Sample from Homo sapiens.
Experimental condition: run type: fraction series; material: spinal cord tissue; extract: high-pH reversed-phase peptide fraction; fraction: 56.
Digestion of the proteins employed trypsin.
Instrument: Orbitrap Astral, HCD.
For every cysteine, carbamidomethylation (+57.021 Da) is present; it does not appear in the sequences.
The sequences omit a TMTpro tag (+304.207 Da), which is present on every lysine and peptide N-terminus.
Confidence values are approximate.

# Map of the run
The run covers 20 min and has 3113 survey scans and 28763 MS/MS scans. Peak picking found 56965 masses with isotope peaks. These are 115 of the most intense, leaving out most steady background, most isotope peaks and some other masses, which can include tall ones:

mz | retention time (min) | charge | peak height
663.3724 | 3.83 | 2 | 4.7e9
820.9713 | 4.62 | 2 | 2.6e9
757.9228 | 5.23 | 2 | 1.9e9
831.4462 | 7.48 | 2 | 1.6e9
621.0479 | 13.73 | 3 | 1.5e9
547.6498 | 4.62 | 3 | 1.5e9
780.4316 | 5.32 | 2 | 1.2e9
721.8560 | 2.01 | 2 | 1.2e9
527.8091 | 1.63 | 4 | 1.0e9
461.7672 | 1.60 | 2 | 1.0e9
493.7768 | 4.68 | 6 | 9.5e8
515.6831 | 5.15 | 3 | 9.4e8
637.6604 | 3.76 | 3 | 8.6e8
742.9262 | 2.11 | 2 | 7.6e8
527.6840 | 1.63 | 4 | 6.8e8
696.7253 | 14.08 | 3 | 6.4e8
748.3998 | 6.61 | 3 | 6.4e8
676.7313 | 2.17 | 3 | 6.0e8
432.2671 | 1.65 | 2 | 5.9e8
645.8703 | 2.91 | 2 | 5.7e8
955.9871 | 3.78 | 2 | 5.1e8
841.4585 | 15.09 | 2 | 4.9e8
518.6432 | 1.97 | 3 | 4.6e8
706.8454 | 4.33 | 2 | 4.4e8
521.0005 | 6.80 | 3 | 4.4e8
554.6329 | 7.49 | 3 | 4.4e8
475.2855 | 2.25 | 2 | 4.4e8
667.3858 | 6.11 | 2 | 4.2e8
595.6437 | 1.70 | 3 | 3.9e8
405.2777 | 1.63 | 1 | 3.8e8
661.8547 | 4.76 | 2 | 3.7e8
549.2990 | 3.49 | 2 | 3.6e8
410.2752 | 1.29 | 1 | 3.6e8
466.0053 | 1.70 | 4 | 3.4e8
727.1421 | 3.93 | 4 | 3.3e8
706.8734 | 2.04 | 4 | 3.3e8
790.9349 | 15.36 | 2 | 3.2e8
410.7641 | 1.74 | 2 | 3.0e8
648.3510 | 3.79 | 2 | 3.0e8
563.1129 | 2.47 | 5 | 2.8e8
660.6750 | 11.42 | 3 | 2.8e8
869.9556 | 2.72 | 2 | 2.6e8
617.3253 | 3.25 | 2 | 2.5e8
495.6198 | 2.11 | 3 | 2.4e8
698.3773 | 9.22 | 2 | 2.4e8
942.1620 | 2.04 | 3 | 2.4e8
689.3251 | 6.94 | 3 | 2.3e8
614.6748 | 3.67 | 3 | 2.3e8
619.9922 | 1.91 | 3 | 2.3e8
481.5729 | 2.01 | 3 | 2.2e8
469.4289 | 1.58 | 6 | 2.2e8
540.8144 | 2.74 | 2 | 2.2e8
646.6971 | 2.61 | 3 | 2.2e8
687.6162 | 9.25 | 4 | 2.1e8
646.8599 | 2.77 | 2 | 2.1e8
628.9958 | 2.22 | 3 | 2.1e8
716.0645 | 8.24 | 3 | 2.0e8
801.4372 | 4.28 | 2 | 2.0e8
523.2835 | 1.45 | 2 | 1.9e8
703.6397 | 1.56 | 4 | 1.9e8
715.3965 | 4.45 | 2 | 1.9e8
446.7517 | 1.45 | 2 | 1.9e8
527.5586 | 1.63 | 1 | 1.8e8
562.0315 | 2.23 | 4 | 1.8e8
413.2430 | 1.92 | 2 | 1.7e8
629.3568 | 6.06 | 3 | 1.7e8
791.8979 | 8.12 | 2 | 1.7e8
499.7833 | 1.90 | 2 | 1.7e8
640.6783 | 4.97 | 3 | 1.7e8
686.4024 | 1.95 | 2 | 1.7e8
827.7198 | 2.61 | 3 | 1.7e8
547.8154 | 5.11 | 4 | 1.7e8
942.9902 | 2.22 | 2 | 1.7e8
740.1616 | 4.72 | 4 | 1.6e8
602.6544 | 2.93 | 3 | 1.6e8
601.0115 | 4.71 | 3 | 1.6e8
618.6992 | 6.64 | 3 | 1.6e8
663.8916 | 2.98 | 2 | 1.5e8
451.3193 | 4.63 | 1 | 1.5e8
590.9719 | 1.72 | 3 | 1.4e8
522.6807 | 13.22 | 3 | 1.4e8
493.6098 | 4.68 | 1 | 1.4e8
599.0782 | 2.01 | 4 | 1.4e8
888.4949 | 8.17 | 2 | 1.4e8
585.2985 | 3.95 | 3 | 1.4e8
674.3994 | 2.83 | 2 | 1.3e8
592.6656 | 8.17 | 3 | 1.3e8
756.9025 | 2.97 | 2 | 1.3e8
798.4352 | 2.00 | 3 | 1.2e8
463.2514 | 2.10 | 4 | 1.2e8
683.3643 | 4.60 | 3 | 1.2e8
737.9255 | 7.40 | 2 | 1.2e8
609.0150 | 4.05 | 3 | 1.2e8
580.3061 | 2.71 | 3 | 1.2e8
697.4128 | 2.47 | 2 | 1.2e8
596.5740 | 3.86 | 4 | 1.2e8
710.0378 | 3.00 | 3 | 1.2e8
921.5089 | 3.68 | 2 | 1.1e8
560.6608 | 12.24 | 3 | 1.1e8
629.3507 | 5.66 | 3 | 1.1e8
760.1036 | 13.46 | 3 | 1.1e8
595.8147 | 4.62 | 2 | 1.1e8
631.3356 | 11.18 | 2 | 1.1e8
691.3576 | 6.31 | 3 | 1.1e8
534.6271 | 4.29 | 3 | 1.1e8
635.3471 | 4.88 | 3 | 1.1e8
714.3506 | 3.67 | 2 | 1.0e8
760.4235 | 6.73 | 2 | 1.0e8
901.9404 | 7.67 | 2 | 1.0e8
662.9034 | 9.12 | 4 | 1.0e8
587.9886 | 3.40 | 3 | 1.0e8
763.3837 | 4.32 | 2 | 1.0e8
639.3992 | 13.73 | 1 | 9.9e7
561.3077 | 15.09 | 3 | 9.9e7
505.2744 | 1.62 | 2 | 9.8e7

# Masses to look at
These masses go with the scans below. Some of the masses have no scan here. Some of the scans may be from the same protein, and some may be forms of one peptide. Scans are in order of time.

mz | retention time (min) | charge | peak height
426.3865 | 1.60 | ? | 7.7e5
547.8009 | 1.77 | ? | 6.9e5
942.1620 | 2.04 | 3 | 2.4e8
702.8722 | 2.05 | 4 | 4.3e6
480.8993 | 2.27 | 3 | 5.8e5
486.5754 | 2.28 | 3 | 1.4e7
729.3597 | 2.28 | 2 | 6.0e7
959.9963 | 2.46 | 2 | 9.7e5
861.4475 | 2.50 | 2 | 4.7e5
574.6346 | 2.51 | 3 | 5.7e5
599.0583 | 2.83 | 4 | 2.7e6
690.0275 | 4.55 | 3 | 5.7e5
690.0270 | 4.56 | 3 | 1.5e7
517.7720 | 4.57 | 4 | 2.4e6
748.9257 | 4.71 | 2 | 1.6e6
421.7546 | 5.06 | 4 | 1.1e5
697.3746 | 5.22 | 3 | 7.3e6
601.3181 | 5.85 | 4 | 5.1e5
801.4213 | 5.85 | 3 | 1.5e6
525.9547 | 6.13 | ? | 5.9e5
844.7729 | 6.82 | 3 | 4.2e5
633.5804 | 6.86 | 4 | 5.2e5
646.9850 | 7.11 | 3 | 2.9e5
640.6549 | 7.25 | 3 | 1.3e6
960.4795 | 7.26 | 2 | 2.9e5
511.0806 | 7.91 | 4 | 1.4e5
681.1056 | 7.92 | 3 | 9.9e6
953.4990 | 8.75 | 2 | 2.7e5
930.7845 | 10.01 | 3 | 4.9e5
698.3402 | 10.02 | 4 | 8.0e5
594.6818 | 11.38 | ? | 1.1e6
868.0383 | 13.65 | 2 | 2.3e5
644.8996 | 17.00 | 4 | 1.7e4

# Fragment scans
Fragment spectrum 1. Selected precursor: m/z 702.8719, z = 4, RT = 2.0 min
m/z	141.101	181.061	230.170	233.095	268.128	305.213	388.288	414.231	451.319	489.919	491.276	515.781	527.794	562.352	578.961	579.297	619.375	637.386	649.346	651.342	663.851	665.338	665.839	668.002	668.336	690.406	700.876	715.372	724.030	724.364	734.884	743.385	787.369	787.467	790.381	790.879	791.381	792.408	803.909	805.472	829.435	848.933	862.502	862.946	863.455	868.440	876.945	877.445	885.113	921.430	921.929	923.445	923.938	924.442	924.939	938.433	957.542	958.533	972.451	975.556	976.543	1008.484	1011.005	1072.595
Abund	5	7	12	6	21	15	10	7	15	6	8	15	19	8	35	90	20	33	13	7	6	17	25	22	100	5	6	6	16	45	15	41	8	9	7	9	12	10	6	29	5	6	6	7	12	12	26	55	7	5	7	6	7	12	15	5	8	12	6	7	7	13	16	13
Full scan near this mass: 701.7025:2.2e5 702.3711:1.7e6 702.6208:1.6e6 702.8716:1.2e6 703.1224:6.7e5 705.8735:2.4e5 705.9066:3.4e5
Shortlist:
1. GETGPAGRP(ox)GEVGPPGPP(ox)GPAGEK 0.25
2. GETGPAGRP(ox)GEVGPP(ox)GPPGPAGEK 0.10
From: Collagen alpha-1(I) chain (COL1A1, P02452), if the peptide is right
Matched peaks under the best match: 268.128 internal GPP(ox) | 305.213 intact tag | 451.319 y1 | 491.276 b2 | 515.781 b8++ | 527.794 y8-H2O++ | 562.352 y2-H2O | 619.375 y3-H2O | 637.386 y3 | 649.346 b4 | 665.338 b11++ | 665.839 b11++ iso1 | 690.406 y4-H2O | 743.385 b13++ | 787.467 y5-H2O | 805.472 y5 | 862.502 y6 | 1072.595 y8

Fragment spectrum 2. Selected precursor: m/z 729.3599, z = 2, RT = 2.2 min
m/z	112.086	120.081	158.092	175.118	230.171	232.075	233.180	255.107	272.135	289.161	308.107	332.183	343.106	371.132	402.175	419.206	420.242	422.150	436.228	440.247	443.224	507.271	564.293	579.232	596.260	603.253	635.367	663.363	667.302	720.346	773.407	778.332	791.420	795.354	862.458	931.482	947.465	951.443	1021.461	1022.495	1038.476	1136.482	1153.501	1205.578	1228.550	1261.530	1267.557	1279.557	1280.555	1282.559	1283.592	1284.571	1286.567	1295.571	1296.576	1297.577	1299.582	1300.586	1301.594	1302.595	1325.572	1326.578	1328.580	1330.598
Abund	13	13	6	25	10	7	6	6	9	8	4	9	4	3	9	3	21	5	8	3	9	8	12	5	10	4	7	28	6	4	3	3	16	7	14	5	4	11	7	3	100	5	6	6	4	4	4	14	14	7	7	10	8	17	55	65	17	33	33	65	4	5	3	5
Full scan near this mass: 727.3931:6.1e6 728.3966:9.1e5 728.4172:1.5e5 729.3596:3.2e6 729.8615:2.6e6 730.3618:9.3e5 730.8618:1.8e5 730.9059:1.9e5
Shortlist:
1. DSGVQACFNR 0.99
From: Guanine nucleotide-binding protein G(i) subunit alpha-1 (GNAI1, P63096)
Matched peaks: 112.086 R-NH3 immonium | 120.081 F immonium | 158.092 y1-NH3 | 175.118 y1 | 232.075 internal AC | 272.135 y2-NH3 | 289.161 y2 | 308.107 internal CF | 419.206 y3-NH3 | 420.242 b1 | 422.150 internal CFN | 436.228 y3 | 507.271 b2 | 564.293 b3 | 579.232 y4-NH3 | 596.260 y4 | 635.367 a4 | 663.363 b4 | 667.302 y5 | 720.346 precursor-H2O++ | 773.407 b5-H2O | 778.332 y6-NH3 | 791.420 b5 | 795.354 y6 | 862.458 b6 | 951.443 y8 | 1022.495 b7 | 1038.476 y9 | 1283.592 b9

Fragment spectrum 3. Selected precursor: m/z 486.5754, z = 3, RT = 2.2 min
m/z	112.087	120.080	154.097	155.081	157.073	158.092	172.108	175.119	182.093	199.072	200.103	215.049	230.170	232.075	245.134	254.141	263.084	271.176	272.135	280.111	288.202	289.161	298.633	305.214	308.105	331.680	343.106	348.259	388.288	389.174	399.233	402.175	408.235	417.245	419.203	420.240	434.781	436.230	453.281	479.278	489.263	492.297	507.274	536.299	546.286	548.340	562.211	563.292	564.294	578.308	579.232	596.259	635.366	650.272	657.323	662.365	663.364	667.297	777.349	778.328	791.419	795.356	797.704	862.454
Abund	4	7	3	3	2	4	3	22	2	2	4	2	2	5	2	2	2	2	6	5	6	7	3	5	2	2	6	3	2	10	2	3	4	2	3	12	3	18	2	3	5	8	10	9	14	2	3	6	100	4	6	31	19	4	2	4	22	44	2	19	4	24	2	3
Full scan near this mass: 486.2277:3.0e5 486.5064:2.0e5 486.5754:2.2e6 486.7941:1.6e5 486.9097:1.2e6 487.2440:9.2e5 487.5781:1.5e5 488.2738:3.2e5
Same neutral mass as scan 2, in a different charge state and at about the same time. Shared peaks include that scan's b5, b6, y1, y2, y3, y4, y5 and y6.
Shortlist:
1. DSGVQACFNR 0.99
From: Guanine nucleotide-binding protein G(i) subunit alpha-1 (GNAI1, P63096)
Matched peaks: 112.087 R-NH3 immonium | 120.080 F immonium | 158.092 y1-NH3 | 172.108 internal QA-CO | 175.119 y1 | 200.103 internal QA | 232.075 internal AC | 272.135 y2-NH3 | 280.111 internal CF-CO | 289.161 y2 | 298.633 y4++ | 305.214 intact tag | 308.105 internal CF | 419.203 y3-NH3 | 420.240 b1 | 436.230 y3 | 479.278 a2 | 489.263 b2-H2O | 507.274 b2 | 536.299 a3 | 546.286 b3-H2O | 564.294 b3 | 579.232 y4-NH3 | 596.259 y4 | 635.366 a4 | 650.272 y5-NH3 | 663.364 b4 | 667.297 y5 | 778.328 y6-NH3 | 791.419 b5 | 795.356 y6 | 862.454 b6

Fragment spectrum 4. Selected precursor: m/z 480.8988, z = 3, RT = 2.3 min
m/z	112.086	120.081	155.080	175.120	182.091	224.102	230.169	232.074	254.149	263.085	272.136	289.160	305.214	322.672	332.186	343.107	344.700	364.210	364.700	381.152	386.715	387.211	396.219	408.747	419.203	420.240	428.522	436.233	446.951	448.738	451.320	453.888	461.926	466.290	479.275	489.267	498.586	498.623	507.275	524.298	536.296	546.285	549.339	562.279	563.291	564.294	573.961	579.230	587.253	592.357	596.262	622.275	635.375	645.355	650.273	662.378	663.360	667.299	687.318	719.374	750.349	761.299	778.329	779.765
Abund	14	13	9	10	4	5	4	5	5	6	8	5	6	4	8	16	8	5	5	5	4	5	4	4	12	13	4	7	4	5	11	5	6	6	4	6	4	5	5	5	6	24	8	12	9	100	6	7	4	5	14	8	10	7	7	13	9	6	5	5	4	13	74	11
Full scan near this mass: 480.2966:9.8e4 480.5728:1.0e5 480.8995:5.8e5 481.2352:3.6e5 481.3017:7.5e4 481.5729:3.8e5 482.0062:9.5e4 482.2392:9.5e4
Shortlist: unassigned

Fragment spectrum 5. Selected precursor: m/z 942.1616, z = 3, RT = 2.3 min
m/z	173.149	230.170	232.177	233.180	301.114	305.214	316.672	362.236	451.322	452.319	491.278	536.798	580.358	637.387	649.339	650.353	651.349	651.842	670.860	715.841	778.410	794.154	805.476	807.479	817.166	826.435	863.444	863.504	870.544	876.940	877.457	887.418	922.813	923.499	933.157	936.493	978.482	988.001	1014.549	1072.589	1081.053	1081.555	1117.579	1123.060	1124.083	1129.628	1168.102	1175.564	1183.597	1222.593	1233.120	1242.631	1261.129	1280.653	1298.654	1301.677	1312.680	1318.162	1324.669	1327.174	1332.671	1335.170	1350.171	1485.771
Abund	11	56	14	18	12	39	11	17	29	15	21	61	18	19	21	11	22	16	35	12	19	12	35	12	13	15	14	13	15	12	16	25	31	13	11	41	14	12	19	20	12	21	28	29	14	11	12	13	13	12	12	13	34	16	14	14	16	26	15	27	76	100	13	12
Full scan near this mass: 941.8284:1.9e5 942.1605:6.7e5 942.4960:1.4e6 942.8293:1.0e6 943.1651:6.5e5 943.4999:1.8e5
Shortlist:
1. GETGPAGRP(ox)GEVGPP(ox)GPP(ox)GPAGEK 0.30
From: Collagen alpha-1(I) chain (COL1A1, P02452), if the peptide is right
Matched peaks: 305.214 intact tag | 362.236 b1 | 451.322 y1 | 491.278 b2 | 536.798 y8++ | 580.358 y2 | 637.387 y3 | 649.339 b4 | 805.476 y5 | 876.940 b16++ | 936.493 precursor-NH3+++ | 1072.589 y8 | 1123.060 b22++ | 1129.628 y9 | 1183.597 b10-NH3 | 1485.771 b13

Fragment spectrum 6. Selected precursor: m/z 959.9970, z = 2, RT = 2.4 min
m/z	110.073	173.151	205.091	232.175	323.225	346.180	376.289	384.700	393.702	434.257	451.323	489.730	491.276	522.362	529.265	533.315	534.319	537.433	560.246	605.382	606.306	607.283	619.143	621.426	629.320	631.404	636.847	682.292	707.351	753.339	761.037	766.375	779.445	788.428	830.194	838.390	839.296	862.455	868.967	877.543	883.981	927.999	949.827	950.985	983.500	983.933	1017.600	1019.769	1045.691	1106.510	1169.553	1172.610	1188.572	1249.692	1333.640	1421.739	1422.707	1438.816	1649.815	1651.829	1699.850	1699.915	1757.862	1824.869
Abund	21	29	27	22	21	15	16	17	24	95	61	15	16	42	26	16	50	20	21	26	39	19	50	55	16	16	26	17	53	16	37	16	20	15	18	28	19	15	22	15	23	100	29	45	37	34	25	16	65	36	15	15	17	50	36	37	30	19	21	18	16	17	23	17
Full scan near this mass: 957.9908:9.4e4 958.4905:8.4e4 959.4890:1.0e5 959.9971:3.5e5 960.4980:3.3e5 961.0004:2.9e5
Shortlist:
1. EGDTMM(ox)GQQVAK 0.95
From: Prostaglandin reductase 1 (PTGR1, Q14914)
Matched peaks: 434.257 b1 | 451.323 y1 | 491.276 b2 | 522.362 y2 | 606.306 b3 | 621.426 y3 | 707.351 b4 | 838.390 b5 | 877.543 y5 | 927.999 precursor-CH4SO++ | 950.985 precursor-H2O++ | 1017.600 y7-CH4SO | 1106.510 b8-CH4SO | 1249.692 y9-CH4SO | 1333.640 b10-CH4SO | 1421.739 y11-CH4SO

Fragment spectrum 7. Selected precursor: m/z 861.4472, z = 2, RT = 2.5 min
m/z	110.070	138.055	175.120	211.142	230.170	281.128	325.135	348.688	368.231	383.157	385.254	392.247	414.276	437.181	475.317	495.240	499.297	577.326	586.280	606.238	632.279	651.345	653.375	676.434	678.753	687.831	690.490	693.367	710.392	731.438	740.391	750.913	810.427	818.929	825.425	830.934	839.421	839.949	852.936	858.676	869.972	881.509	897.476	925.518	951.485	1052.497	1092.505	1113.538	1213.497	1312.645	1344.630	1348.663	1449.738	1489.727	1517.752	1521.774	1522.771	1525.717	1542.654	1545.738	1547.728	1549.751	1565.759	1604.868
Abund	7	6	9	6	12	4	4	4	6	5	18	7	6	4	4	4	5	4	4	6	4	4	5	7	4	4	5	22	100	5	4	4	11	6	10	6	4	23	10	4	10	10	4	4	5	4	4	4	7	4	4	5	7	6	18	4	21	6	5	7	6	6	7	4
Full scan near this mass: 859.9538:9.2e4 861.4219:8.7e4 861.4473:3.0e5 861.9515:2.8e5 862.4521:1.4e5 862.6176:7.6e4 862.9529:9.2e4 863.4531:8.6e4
Shortlist:
1. SQGYR(cit)DGPGNPLR 0.85
From: Ubiquitin carboxyl-terminal hydrolase 7 (USP7, Q93009)
Matched peaks: 175.120 y1 | 368.231 y3-NH3 | 385.254 y3 | 392.247 b1 | 499.297 y4 | 577.326 b3 | 653.375 y6 | 693.367 y7-NH3 | 710.392 y7 | 740.391 b4 | 825.425 y8 | 852.936 precursor-NH3++ | 897.476 b5 | 1052.497 b7-NH3 | 1312.645 y12-H2O

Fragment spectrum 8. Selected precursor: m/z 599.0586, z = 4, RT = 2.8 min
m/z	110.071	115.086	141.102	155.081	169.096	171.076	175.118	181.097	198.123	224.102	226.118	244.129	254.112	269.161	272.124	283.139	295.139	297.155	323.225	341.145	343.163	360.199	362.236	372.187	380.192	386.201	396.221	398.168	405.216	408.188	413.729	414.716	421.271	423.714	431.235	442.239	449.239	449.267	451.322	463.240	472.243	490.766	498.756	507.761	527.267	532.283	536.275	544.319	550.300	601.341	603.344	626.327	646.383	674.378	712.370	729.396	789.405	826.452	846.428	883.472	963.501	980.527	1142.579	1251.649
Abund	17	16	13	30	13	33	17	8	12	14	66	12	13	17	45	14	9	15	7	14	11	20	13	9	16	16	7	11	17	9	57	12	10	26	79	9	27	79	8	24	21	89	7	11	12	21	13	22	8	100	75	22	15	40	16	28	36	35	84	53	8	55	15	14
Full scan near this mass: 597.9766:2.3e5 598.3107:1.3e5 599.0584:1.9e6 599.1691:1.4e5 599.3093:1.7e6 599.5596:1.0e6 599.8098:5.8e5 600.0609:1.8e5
Shortlist:
1. GSPGADGPAGAP(ox)GTPGPQGIAGQR 0.70
From: Collagen alpha-1(I) chain (COL1A1, P02452), if the peptide is right
Matched peaks: 141.102 internal PA-CO | 155.081 internal PG | 169.096 internal PA | 171.076 internal P(ox)G | 175.118 y1 | 198.123 internal PQ-CO | 226.118 internal PQ | 254.112 internal P(ox)GT-H2O | 272.124 internal P(ox)GT | 283.139 internal GPQ | 297.155 internal PAGA | 341.145 internal PGAD | 343.163 internal AP(ox)GT | 360.199 y3 | 362.236 b1 | 380.192 internal PGPQ | 396.221 internal PQGI | 398.168 internal PGADG | 405.216 y8-NH3++ | 413.729 y8++ | 421.271 a2 | 431.235 y4 | 442.239 y9++ | 449.267 b2 | 490.766 y10++ | 532.283 y11-H2O++ | 544.319 y5 | 550.300 internal PGPQGI | 601.341 y6 | 603.344 b4 | 626.327 y13++ | 646.383 a5 | 674.378 b5 | 712.370 y7-NH3 | 729.396 y7 | 789.405 b6 | 826.452 y8 | 846.428 b7 | 883.472 y9 | 963.501 y10-NH3 | 980.527 y10 | 1142.579 b11 | 1251.649 y13

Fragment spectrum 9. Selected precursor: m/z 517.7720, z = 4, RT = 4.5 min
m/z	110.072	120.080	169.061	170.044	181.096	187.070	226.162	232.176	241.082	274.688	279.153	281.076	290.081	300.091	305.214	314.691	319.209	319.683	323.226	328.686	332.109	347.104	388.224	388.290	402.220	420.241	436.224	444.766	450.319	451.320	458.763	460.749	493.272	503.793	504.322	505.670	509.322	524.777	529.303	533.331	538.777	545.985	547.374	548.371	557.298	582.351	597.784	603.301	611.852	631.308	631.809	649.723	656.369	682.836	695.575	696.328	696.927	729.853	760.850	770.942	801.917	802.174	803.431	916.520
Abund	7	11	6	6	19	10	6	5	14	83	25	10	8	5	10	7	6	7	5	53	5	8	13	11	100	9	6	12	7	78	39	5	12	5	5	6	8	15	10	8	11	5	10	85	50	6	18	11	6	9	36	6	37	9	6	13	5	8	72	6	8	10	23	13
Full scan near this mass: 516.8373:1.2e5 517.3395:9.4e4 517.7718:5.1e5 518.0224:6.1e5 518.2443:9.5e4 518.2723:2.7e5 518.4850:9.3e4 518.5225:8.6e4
Shortlist:
1. DHVFLCEGEEPK 0.99
From: Jupiter microtubule associated homolog 2 (JPT2, Q9H910)
Matched peaks: 110.072 H immonium | 120.080 F immonium | 169.061 internal EG-H2O | 187.070 internal EG | 226.162 y1++ | 274.688 y2++ | 279.153 b2++ | 290.081 internal CE | 305.214 intact tag | 319.683 b3-H2O++ | 328.686 b3++ | 402.220 b4++ | 420.241 b1 | 451.320 y1 | 458.763 b5++ | 529.303 a2 | 538.777 b6++ | 548.371 y2 | 557.298 b2 | 603.301 b7++ | 631.809 b8++ | 656.369 b3 | 696.328 b9++ | 760.850 b10++ | 803.431 b4 | 916.520 b5

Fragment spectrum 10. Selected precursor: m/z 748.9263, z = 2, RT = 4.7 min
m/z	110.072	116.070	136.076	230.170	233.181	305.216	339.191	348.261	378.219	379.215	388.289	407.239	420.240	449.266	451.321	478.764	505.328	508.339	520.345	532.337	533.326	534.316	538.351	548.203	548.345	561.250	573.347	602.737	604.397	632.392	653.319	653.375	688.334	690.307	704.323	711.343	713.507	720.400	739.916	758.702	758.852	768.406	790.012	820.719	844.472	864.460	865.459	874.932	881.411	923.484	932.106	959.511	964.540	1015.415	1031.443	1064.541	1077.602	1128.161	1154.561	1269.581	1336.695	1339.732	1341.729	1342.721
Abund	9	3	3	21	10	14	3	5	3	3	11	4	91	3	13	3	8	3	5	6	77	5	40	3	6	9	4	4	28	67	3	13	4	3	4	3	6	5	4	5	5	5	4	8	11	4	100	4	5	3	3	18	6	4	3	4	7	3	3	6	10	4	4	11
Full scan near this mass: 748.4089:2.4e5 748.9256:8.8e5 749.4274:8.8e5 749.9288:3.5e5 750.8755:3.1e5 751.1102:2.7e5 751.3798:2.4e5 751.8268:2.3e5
Shortlist:
1. DLVPDN(deam)SK 0.99
From: RNA transcription, translation and transport factor protein (RTRAF, Q9Y224)
Matched peaks: 305.216 intact tag | 420.240 b1 | 451.321 y1 | 505.328 a2 | 520.345 y2-H2O | 533.326 b2 | 538.351 y2 | 604.397 a3 | 632.392 b3 | 653.375 y3 | 739.916 precursor-H2O++ | 768.406 y4 | 844.472 b5 | 865.459 y5 | 959.511 b6 | 1077.602 y7

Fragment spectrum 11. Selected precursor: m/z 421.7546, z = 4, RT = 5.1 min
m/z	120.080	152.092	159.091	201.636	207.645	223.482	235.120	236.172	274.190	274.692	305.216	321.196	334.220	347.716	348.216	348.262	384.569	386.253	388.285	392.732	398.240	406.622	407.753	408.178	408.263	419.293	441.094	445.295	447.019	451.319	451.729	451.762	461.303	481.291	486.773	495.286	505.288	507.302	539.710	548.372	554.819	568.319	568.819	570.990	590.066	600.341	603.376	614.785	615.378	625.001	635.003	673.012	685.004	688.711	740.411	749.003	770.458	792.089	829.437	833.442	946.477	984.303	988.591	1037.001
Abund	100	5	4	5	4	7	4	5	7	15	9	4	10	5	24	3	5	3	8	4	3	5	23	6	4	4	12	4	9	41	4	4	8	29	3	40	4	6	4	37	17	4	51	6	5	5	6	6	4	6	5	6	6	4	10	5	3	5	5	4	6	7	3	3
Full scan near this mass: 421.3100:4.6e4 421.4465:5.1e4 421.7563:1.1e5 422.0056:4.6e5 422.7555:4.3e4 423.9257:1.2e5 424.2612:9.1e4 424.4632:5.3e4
Shortlist:
1. RPHFFFPK 0.80
From: Clusterin (CLU, P10909), if the peptide is right
Matched peaks: 120.080 F immonium | 235.120 internal PH | 274.692 y2++ | 305.216 intact tag | 348.216 b3++ | 451.319 y1 | 486.773 b5-NH3++ | 495.286 b5++ | 548.372 y2 | 568.819 b6++

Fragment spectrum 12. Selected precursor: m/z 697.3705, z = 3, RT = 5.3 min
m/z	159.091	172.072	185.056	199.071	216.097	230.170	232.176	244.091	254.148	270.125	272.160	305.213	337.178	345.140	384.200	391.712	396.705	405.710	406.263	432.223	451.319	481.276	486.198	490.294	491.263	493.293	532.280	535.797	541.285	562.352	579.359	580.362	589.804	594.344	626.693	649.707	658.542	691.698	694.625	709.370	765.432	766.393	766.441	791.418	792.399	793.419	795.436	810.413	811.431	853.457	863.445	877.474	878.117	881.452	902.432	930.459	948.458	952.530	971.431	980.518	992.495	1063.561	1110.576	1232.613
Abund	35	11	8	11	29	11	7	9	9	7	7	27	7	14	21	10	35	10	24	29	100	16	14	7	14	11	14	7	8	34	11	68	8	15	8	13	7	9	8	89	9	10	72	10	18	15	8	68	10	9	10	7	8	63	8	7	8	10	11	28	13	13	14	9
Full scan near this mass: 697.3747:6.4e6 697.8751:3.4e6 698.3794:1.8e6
Shortlist:
1. TSTDTAVTNEWEK 0.99
From: Band 4.1-like protein 3 (EPB41L3, Q9Y2J2)
Matched peaks: 159.091 W immonium | 216.097 internal TN | 244.091 internal NE | 254.148 internal TAV-H2O | 272.160 internal TAV | 305.213 intact tag | 345.140 internal TNE | 406.263 b1 | 451.319 y1 | 493.293 b2 | 562.352 y2-H2O | 580.362 y2 | 594.344 b3 | 691.698 precursor-NH3+++ | 709.370 b4 | 766.441 y3 | 792.399 b5-H2O | 810.413 b5 | 853.457 a6 | 863.445 b6-H2O | 877.474 y4-H2O | 881.452 b6 | 952.530 a7 | 980.518 b7 | 992.495 y5-NH3 | 1063.561 b8-H2O | 1110.576 y6

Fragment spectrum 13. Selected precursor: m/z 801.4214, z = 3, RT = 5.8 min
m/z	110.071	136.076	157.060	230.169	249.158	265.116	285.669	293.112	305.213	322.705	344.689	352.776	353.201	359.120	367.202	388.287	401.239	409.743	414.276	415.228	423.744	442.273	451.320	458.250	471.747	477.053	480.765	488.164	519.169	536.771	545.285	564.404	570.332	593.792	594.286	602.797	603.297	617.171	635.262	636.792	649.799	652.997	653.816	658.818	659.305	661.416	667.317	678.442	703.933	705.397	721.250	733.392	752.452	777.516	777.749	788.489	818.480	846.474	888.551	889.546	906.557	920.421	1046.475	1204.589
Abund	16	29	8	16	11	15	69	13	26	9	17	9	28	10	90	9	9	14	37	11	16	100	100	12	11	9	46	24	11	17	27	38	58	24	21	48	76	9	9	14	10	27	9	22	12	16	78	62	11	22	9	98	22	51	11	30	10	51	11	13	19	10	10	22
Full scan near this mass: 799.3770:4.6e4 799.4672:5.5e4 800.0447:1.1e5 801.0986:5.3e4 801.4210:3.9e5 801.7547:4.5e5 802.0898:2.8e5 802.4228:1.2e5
Shortlist:
1. HQYINEDEYEVNLK 0.99
From: Ubiquitin carboxyl-terminal hydrolase 7 (USP7, Q93009)
Matched peaks: 110.071 H immonium | 136.076 Y immonium | 265.116 internal EY-CO | 285.669 b2++ | 293.112 internal EY | 305.213 intact tag | 359.120 internal NED | 367.202 b3++ | 414.276 a1 | 415.228 b4-NH3++ | 423.744 b4++ | 442.273 b1 | 451.320 y1 | 480.765 b5++ | 488.164 internal NEDE | 536.771 b6-NH3++ | 545.285 b6++ | 564.404 y2 | 570.332 b2 | 593.792 b7-H2O++ | 594.286 b7-NH3++ | 602.797 b7++ | 661.416 y3-NH3 | 667.317 b8++ | 678.442 y3 | 705.397 a3 | 733.392 b3 | 777.516 y4 | 818.480 a4 | 846.474 b4 | 888.551 y5-H2O | 906.557 y5 | 1204.589 b7

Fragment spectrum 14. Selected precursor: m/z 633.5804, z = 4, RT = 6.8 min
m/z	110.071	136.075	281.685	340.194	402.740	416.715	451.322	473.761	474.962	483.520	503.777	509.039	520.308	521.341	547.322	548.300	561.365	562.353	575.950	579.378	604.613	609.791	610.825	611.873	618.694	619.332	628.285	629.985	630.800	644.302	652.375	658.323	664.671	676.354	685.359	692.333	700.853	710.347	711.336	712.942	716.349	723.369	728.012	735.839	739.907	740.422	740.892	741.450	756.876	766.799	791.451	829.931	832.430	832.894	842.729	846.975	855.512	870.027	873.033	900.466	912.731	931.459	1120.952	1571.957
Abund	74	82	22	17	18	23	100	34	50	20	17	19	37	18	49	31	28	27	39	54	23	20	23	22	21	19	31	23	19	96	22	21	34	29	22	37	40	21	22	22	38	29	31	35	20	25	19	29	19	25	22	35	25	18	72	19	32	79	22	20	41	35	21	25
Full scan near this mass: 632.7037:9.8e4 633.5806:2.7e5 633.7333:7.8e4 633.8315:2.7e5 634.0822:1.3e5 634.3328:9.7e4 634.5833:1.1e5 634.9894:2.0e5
Shortlist:
1. AGDFHR(cit)NDSIYEELQK 0.35
2. AGDFHRN(deam)DSIYEELQK 0.20
From: Bis(5'-adenosyl)-triphosphatase (FHIT, P49789), if the peptide is right
Matched peaks under the best match: 110.071 H immonium | 136.075 Y immonium | 402.740 y4-NH3++ | 416.715 b5++ | 451.322 y1 | 520.308 a3 | 548.300 b3 | 561.365 y2-H2O | 562.353 y2-NH3 | 579.378 y2 | 609.791 b8++ | 644.302 b9-H2O++ | 700.853 b10-H2O++ | 832.430 b5

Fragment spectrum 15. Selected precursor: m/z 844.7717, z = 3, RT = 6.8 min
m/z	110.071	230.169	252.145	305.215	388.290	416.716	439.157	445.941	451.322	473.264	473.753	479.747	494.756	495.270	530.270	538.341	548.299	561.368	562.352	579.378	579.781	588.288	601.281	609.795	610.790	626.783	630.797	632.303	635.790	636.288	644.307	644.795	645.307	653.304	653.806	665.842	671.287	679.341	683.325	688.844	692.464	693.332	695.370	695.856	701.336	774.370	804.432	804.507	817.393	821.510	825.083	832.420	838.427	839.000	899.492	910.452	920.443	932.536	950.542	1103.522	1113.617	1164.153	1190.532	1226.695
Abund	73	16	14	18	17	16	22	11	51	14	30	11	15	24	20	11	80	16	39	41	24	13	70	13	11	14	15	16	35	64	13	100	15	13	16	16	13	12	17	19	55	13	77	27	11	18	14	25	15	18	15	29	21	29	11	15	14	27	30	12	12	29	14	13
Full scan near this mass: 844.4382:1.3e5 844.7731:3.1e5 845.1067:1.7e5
Shortlist:
1. AGDFHRN(deam)DSIYEELQK picked at isotope +1 0.90
From: Bis(5'-adenosyl)-triphosphatase (FHIT, P49789)
Matched peaks: 110.071 H immonium | 305.215 intact tag | 416.716 b5++ | 451.322 y1 | 548.299 b3 | 561.368 y2-H2O | 562.352 y2-NH3 | 579.378 y2 | 601.281 b8-NH3++ | 609.795 b8++ | 644.307 b9-H2O++ | 644.795 b9-NH3++ | 653.304 b9++ | 653.806 b9++ iso1 | 692.464 y3 | 695.370 b4 | 701.336 b10-NH3++ | 804.432 a5 | 821.510 y4 | 832.420 b5 | 838.427 precursor-H2O+++ | 910.452 y12-NH3++ | 920.443 b13++ | 932.536 y5-H2O | 950.542 y5 | 1113.617 y6 | 1226.695 y7

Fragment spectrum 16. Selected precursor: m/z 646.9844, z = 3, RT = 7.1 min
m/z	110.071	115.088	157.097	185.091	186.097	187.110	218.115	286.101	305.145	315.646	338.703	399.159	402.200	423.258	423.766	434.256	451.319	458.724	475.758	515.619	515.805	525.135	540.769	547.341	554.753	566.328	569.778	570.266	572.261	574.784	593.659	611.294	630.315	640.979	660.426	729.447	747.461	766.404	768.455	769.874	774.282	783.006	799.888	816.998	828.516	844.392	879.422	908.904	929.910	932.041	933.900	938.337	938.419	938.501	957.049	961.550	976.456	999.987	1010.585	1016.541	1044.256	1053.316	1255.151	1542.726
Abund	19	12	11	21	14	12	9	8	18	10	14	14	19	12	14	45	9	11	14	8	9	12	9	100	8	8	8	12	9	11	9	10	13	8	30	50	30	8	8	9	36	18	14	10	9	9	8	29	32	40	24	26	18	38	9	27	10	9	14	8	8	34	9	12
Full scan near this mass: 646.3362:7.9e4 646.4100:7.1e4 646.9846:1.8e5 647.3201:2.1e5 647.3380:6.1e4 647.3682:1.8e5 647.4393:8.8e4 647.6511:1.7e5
Shortlist:
1. EILSVDCSTNNPSQA 0.99
From: Clusterin (CLU, P10909)
Matched peaks: 218.115 y2 | 305.145 y3 | 402.200 y4 | 434.256 b1 | 547.341 b2 | 640.979 precursor-H2O+++ | 660.426 b3 | 729.447 b4-H2O | 747.461 b4 | 828.516 b5-H2O | 961.550 b6

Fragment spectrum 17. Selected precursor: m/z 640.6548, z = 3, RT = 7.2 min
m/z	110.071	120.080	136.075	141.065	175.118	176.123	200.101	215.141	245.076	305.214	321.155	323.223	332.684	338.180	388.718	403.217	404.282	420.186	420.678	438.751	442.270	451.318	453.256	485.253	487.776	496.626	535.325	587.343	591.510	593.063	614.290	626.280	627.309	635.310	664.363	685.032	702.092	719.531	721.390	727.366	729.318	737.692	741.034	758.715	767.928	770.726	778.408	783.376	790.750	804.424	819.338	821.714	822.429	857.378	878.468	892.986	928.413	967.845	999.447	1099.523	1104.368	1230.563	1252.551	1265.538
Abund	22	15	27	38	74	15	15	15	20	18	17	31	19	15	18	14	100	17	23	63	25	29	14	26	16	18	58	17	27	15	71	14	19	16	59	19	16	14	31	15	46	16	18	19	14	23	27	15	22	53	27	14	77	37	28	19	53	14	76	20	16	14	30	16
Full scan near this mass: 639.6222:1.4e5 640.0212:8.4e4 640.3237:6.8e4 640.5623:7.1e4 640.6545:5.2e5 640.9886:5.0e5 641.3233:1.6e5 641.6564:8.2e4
Shortlist:
1. VMEGTVAAQDEFYR 0.99
From: Tyrosine-protein kinase CSK (CSK, P41240)
Matched peaks: 120.080 F immonium | 136.075 Y immonium | 175.118 y1 | 176.123 y1 iso1 | 200.101 internal AQ | 245.076 internal DE | 305.214 intact tag | 321.155 y2-NH3 | 338.180 y2 | 404.282 b1 | 420.186 y6-H2O++ | 420.678 y6-NH3++ | 485.253 y3 | 535.325 b2 | 614.290 y4 | 664.363 b3 | 721.390 b4 | 729.318 y5 | 804.424 b5-H2O | 822.429 b5 | 857.378 y6 | 928.413 y7 | 999.447 y8

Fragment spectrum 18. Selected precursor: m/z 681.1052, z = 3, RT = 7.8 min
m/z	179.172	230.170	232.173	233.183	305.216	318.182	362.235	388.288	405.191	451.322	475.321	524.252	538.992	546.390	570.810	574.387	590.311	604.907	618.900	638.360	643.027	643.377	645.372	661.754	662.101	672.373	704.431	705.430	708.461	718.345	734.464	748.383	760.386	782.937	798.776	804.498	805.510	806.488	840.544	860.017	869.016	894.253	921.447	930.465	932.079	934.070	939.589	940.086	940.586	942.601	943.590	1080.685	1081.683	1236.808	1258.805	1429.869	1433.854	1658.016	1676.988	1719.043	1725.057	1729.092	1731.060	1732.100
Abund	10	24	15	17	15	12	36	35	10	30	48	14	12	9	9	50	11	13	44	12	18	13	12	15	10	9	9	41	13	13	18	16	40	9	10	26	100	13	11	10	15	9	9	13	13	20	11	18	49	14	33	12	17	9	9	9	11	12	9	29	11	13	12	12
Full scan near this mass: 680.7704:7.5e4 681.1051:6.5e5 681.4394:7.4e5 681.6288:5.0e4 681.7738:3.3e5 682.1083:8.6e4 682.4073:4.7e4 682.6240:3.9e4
Shortlist:
1. GLVMVKPGSIK 0.99
From: Elongation factor Tu, mitochondrial (TUFM, P49411)
Matched peaks: 305.216 intact tag | 362.235 b1 | 451.322 y1 | 475.321 b2 | 546.390 a3 | 574.387 b3 | 618.900 b6++ | 705.430 b4 | 708.461 y4 | 734.464 y8++ | 804.498 b5 | 805.510 y5 | 840.544 y10++ | 1236.808 b6

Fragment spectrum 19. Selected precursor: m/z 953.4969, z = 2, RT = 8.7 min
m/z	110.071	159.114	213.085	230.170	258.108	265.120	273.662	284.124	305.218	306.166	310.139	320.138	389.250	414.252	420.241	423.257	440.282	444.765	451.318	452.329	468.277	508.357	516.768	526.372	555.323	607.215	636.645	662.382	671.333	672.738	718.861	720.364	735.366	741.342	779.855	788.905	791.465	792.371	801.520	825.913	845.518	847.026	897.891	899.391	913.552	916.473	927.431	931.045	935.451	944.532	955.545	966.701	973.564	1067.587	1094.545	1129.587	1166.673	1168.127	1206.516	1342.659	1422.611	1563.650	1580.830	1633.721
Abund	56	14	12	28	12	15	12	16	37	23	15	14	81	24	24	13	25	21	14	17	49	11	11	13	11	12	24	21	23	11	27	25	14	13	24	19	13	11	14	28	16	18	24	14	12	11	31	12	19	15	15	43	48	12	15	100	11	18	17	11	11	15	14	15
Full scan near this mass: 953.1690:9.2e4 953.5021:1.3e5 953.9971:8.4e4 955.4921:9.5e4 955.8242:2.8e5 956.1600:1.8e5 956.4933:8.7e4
Shortlist:
1. YPPDPAQLSEDITR 0.99
From: Band 4.1-like protein 3 (EPB41L3, Q9Y2J2)
Matched peaks: 284.124 internal DPA | 310.139 internal PPD | 389.250 y3 | 440.282 a1 | 468.277 b1 | 516.768 y9++ | 662.382 b3 | 671.333 y12++ | 720.364 y6 | 1129.587 y10

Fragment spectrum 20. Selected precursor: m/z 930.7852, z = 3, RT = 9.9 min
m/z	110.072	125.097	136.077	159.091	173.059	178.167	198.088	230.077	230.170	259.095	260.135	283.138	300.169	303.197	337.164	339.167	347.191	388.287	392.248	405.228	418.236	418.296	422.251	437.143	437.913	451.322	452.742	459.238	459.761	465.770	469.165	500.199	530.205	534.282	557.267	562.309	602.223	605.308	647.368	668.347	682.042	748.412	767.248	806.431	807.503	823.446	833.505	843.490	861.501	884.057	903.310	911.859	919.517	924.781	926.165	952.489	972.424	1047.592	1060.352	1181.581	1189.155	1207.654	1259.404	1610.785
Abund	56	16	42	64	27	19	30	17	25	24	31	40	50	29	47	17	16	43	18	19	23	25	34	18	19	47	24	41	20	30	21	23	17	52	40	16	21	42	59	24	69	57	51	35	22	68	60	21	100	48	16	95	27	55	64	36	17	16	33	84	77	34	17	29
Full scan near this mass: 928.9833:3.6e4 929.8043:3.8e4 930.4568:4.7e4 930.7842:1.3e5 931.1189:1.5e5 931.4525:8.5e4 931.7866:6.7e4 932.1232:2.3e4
Shortlist:
1. DNLTLWTSDMQGDGEEQN(deam)K 0.90
2. DNLTLWTSDMQGDGEEQ(deam)NK 0.10
From: 14-3-3 protein epsilon (YWHAE, P62258)
Matched peaks under the best match: 159.091 W immonium | 230.077 internal GDG | 392.248 a1 | 451.322 y1 | 534.282 b2 | 647.368 b3 | 748.412 b4 | 806.431 y4-NH3 | 823.446 y4 | 833.505 a5 | 843.490 b5-H2O | 861.501 b5 | 924.781 precursor-H2O+++ | 952.489 y5 | 1047.592 b6

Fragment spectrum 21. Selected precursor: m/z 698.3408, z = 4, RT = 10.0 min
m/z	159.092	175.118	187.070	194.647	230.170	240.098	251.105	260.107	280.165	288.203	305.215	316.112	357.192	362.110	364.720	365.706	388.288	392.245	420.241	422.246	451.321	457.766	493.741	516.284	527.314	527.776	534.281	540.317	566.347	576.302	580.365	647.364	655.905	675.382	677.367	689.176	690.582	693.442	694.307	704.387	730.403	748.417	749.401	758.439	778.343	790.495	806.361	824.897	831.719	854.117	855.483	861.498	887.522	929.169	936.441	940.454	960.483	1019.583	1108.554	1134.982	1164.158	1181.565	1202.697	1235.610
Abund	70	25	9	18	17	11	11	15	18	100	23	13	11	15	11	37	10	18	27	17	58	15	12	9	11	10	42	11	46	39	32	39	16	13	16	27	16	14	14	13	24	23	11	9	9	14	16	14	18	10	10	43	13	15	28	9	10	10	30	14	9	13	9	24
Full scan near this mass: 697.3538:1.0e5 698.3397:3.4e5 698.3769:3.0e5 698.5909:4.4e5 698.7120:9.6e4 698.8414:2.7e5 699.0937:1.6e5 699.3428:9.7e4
Same neutral mass as scan 20, at another charge and at about the same time. Shared peaks include scan 20's b2, b3, b4, b5 and y1.
Shortlist:
1. DNLTLWTSDMQGDGEEQN(deam)K 0.99
From: 14-3-3 protein epsilon (YWHAE, P62258)
Matched peaks: 159.092 W immonium | 305.215 intact tag | 316.112 internal GEE | 392.245 a1 | 420.241 b1 | 451.321 y1 | 534.281 b2 | 566.347 y2 | 647.364 b3 | 677.367 y3-NH3 | 730.403 b4-H2O | 748.417 b4 | 778.343 y11++ | 861.498 b5 | 1181.565 y8

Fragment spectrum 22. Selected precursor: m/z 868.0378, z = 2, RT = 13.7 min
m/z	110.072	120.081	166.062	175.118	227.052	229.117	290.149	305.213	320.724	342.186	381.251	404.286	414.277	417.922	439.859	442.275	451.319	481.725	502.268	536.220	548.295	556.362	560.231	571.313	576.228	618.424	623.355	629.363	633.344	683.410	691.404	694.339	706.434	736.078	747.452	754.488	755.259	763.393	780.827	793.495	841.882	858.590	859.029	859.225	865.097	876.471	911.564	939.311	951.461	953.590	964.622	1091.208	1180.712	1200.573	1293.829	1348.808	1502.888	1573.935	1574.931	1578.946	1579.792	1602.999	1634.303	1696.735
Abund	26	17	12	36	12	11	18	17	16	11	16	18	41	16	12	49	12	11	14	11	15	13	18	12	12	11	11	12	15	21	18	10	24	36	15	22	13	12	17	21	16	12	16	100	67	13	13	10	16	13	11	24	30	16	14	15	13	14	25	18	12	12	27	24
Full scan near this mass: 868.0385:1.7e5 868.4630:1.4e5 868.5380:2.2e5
Shortlist:
1. HLAGVPLIGWVLR 0.99
From: N-acylneuraminate cytidylyltransferase (CMAS, Q8NFW8)
Matched peaks: 110.072 H immonium | 175.118 y1 | 305.213 intact tag | 381.251 internal PLIG | 414.277 a1 | 442.275 b1 | 683.410 b4 | 859.029 precursor-H2O++ | 953.590 y8 | 1180.712 y11 | 1293.829 y12 | 1348.808 b10

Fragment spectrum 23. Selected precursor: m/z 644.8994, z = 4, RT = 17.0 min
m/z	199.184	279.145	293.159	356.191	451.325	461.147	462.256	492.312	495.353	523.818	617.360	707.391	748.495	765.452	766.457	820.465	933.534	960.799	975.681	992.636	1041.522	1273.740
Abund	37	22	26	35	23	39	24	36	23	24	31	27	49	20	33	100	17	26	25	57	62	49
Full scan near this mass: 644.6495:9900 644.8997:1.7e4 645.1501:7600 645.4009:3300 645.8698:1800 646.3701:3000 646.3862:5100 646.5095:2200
Shortlist:
1. ELCLLLLNQSLLLPSLK picked at isotope +1 0.85
From: NBAS subunit of NRZ tethering complex (NBAS, A2RRP1)
Matched peaks: 451.325 y1 | 707.391 b3 | 748.495 y4 | 820.465 b4 | 933.534 b5 | 1273.740 b8

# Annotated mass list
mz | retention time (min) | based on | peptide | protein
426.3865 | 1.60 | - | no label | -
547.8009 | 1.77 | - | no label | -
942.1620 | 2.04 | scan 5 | GETGPAGRP(ox)GEVGPP(ox)GPP(ox)GPAGEK (only a guess) | COL1A1, if the peptide is right
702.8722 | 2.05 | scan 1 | GETGPAGRP(ox)GEVGPPGPP(ox)GPAGEK (only a guess) | COL1A1, if the peptide is right
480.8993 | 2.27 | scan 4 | no label | -
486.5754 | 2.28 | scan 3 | DSGVQACFNR | GNAI1
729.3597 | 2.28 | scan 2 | DSGVQACFNR | GNAI1
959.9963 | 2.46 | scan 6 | EGDTMM(ox)GQQVAK | PTGR1
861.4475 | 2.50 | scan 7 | SQGYR(cit)DGPGNPLR | USP7
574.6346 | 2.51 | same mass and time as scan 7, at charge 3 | SQGYR(cit)DGPGNPLR | USP7
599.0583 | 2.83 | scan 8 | GSPGADGPAGAP(ox)GTPGPQGIAGQR (uncertain) | COL1A1, if the peptide is right
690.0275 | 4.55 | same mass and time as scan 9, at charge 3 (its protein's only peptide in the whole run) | DHVFLCEGEEPK | JPT2 (rests on one peptide)
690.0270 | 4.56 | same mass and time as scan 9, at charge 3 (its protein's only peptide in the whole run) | DHVFLCEGEEPK | JPT2 (rests on one peptide)
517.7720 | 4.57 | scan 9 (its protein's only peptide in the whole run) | DHVFLCEGEEPK | JPT2 (rests on one peptide)
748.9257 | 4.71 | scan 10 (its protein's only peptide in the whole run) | DLVPDN(deam)SK | RTRAF (rests on one peptide)
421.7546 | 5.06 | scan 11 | RPHFFFPK (uncertain) | CLU, if the peptide is right
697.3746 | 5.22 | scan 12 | TSTDTAVTNEWEK | EPB41L3
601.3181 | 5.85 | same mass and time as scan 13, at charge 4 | HQYINEDEYEVNLK | USP7
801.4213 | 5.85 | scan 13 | HQYINEDEYEVNLK | USP7
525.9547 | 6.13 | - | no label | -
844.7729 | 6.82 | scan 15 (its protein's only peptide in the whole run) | AGDFHRN(deam)DSIYEELQK picked at isotope +1 | FHIT (rests on one peptide)
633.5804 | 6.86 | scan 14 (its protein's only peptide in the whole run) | AGDFHR(cit)NDSIYEELQK (only a guess) | FHIT, if the peptide is right (rests on one peptide)
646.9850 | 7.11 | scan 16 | EILSVDCSTNNPSQA | CLU
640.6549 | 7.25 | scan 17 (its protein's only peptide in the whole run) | VMEGTVAAQDEFYR | CSK (rests on one peptide)
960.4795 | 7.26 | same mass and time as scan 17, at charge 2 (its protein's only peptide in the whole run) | VMEGTVAAQDEFYR | CSK (rests on one peptide)
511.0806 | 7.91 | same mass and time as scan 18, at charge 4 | GLVMVKPGSIK | TUFM
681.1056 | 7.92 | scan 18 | GLVMVKPGSIK | TUFM
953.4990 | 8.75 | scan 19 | YPPDPAQLSEDITR | EPB41L3
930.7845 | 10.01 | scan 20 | DNLTLWTSDMQGDGEEQN(deam)K (site uncertain) | YWHAE
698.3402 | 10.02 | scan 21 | DNLTLWTSDMQGDGEEQN(deam)K | YWHAE
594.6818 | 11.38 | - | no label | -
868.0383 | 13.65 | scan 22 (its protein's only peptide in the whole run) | HLAGVPLIGWVLR | CMAS (rests on one peptide)
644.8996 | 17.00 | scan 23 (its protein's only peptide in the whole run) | ELCLLLLNQSLLLPSLK picked at isotope +1 | NBAS (rests on one peptide)

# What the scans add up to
- Scans 7 and 13: 2 peptides of Ubiquitin carboxyl-terminal hydrolase 7 (USP7, Q93009). These scans cover residues 842-854 and 1048-1061 of its 1102 residues.
- Scans 12 and 19: 2 peptides of Band 4.1-like protein 3 (EPB41L3, Q9Y2J2). These scans cover residues 189-202 and 745-757 of its 1087 residues.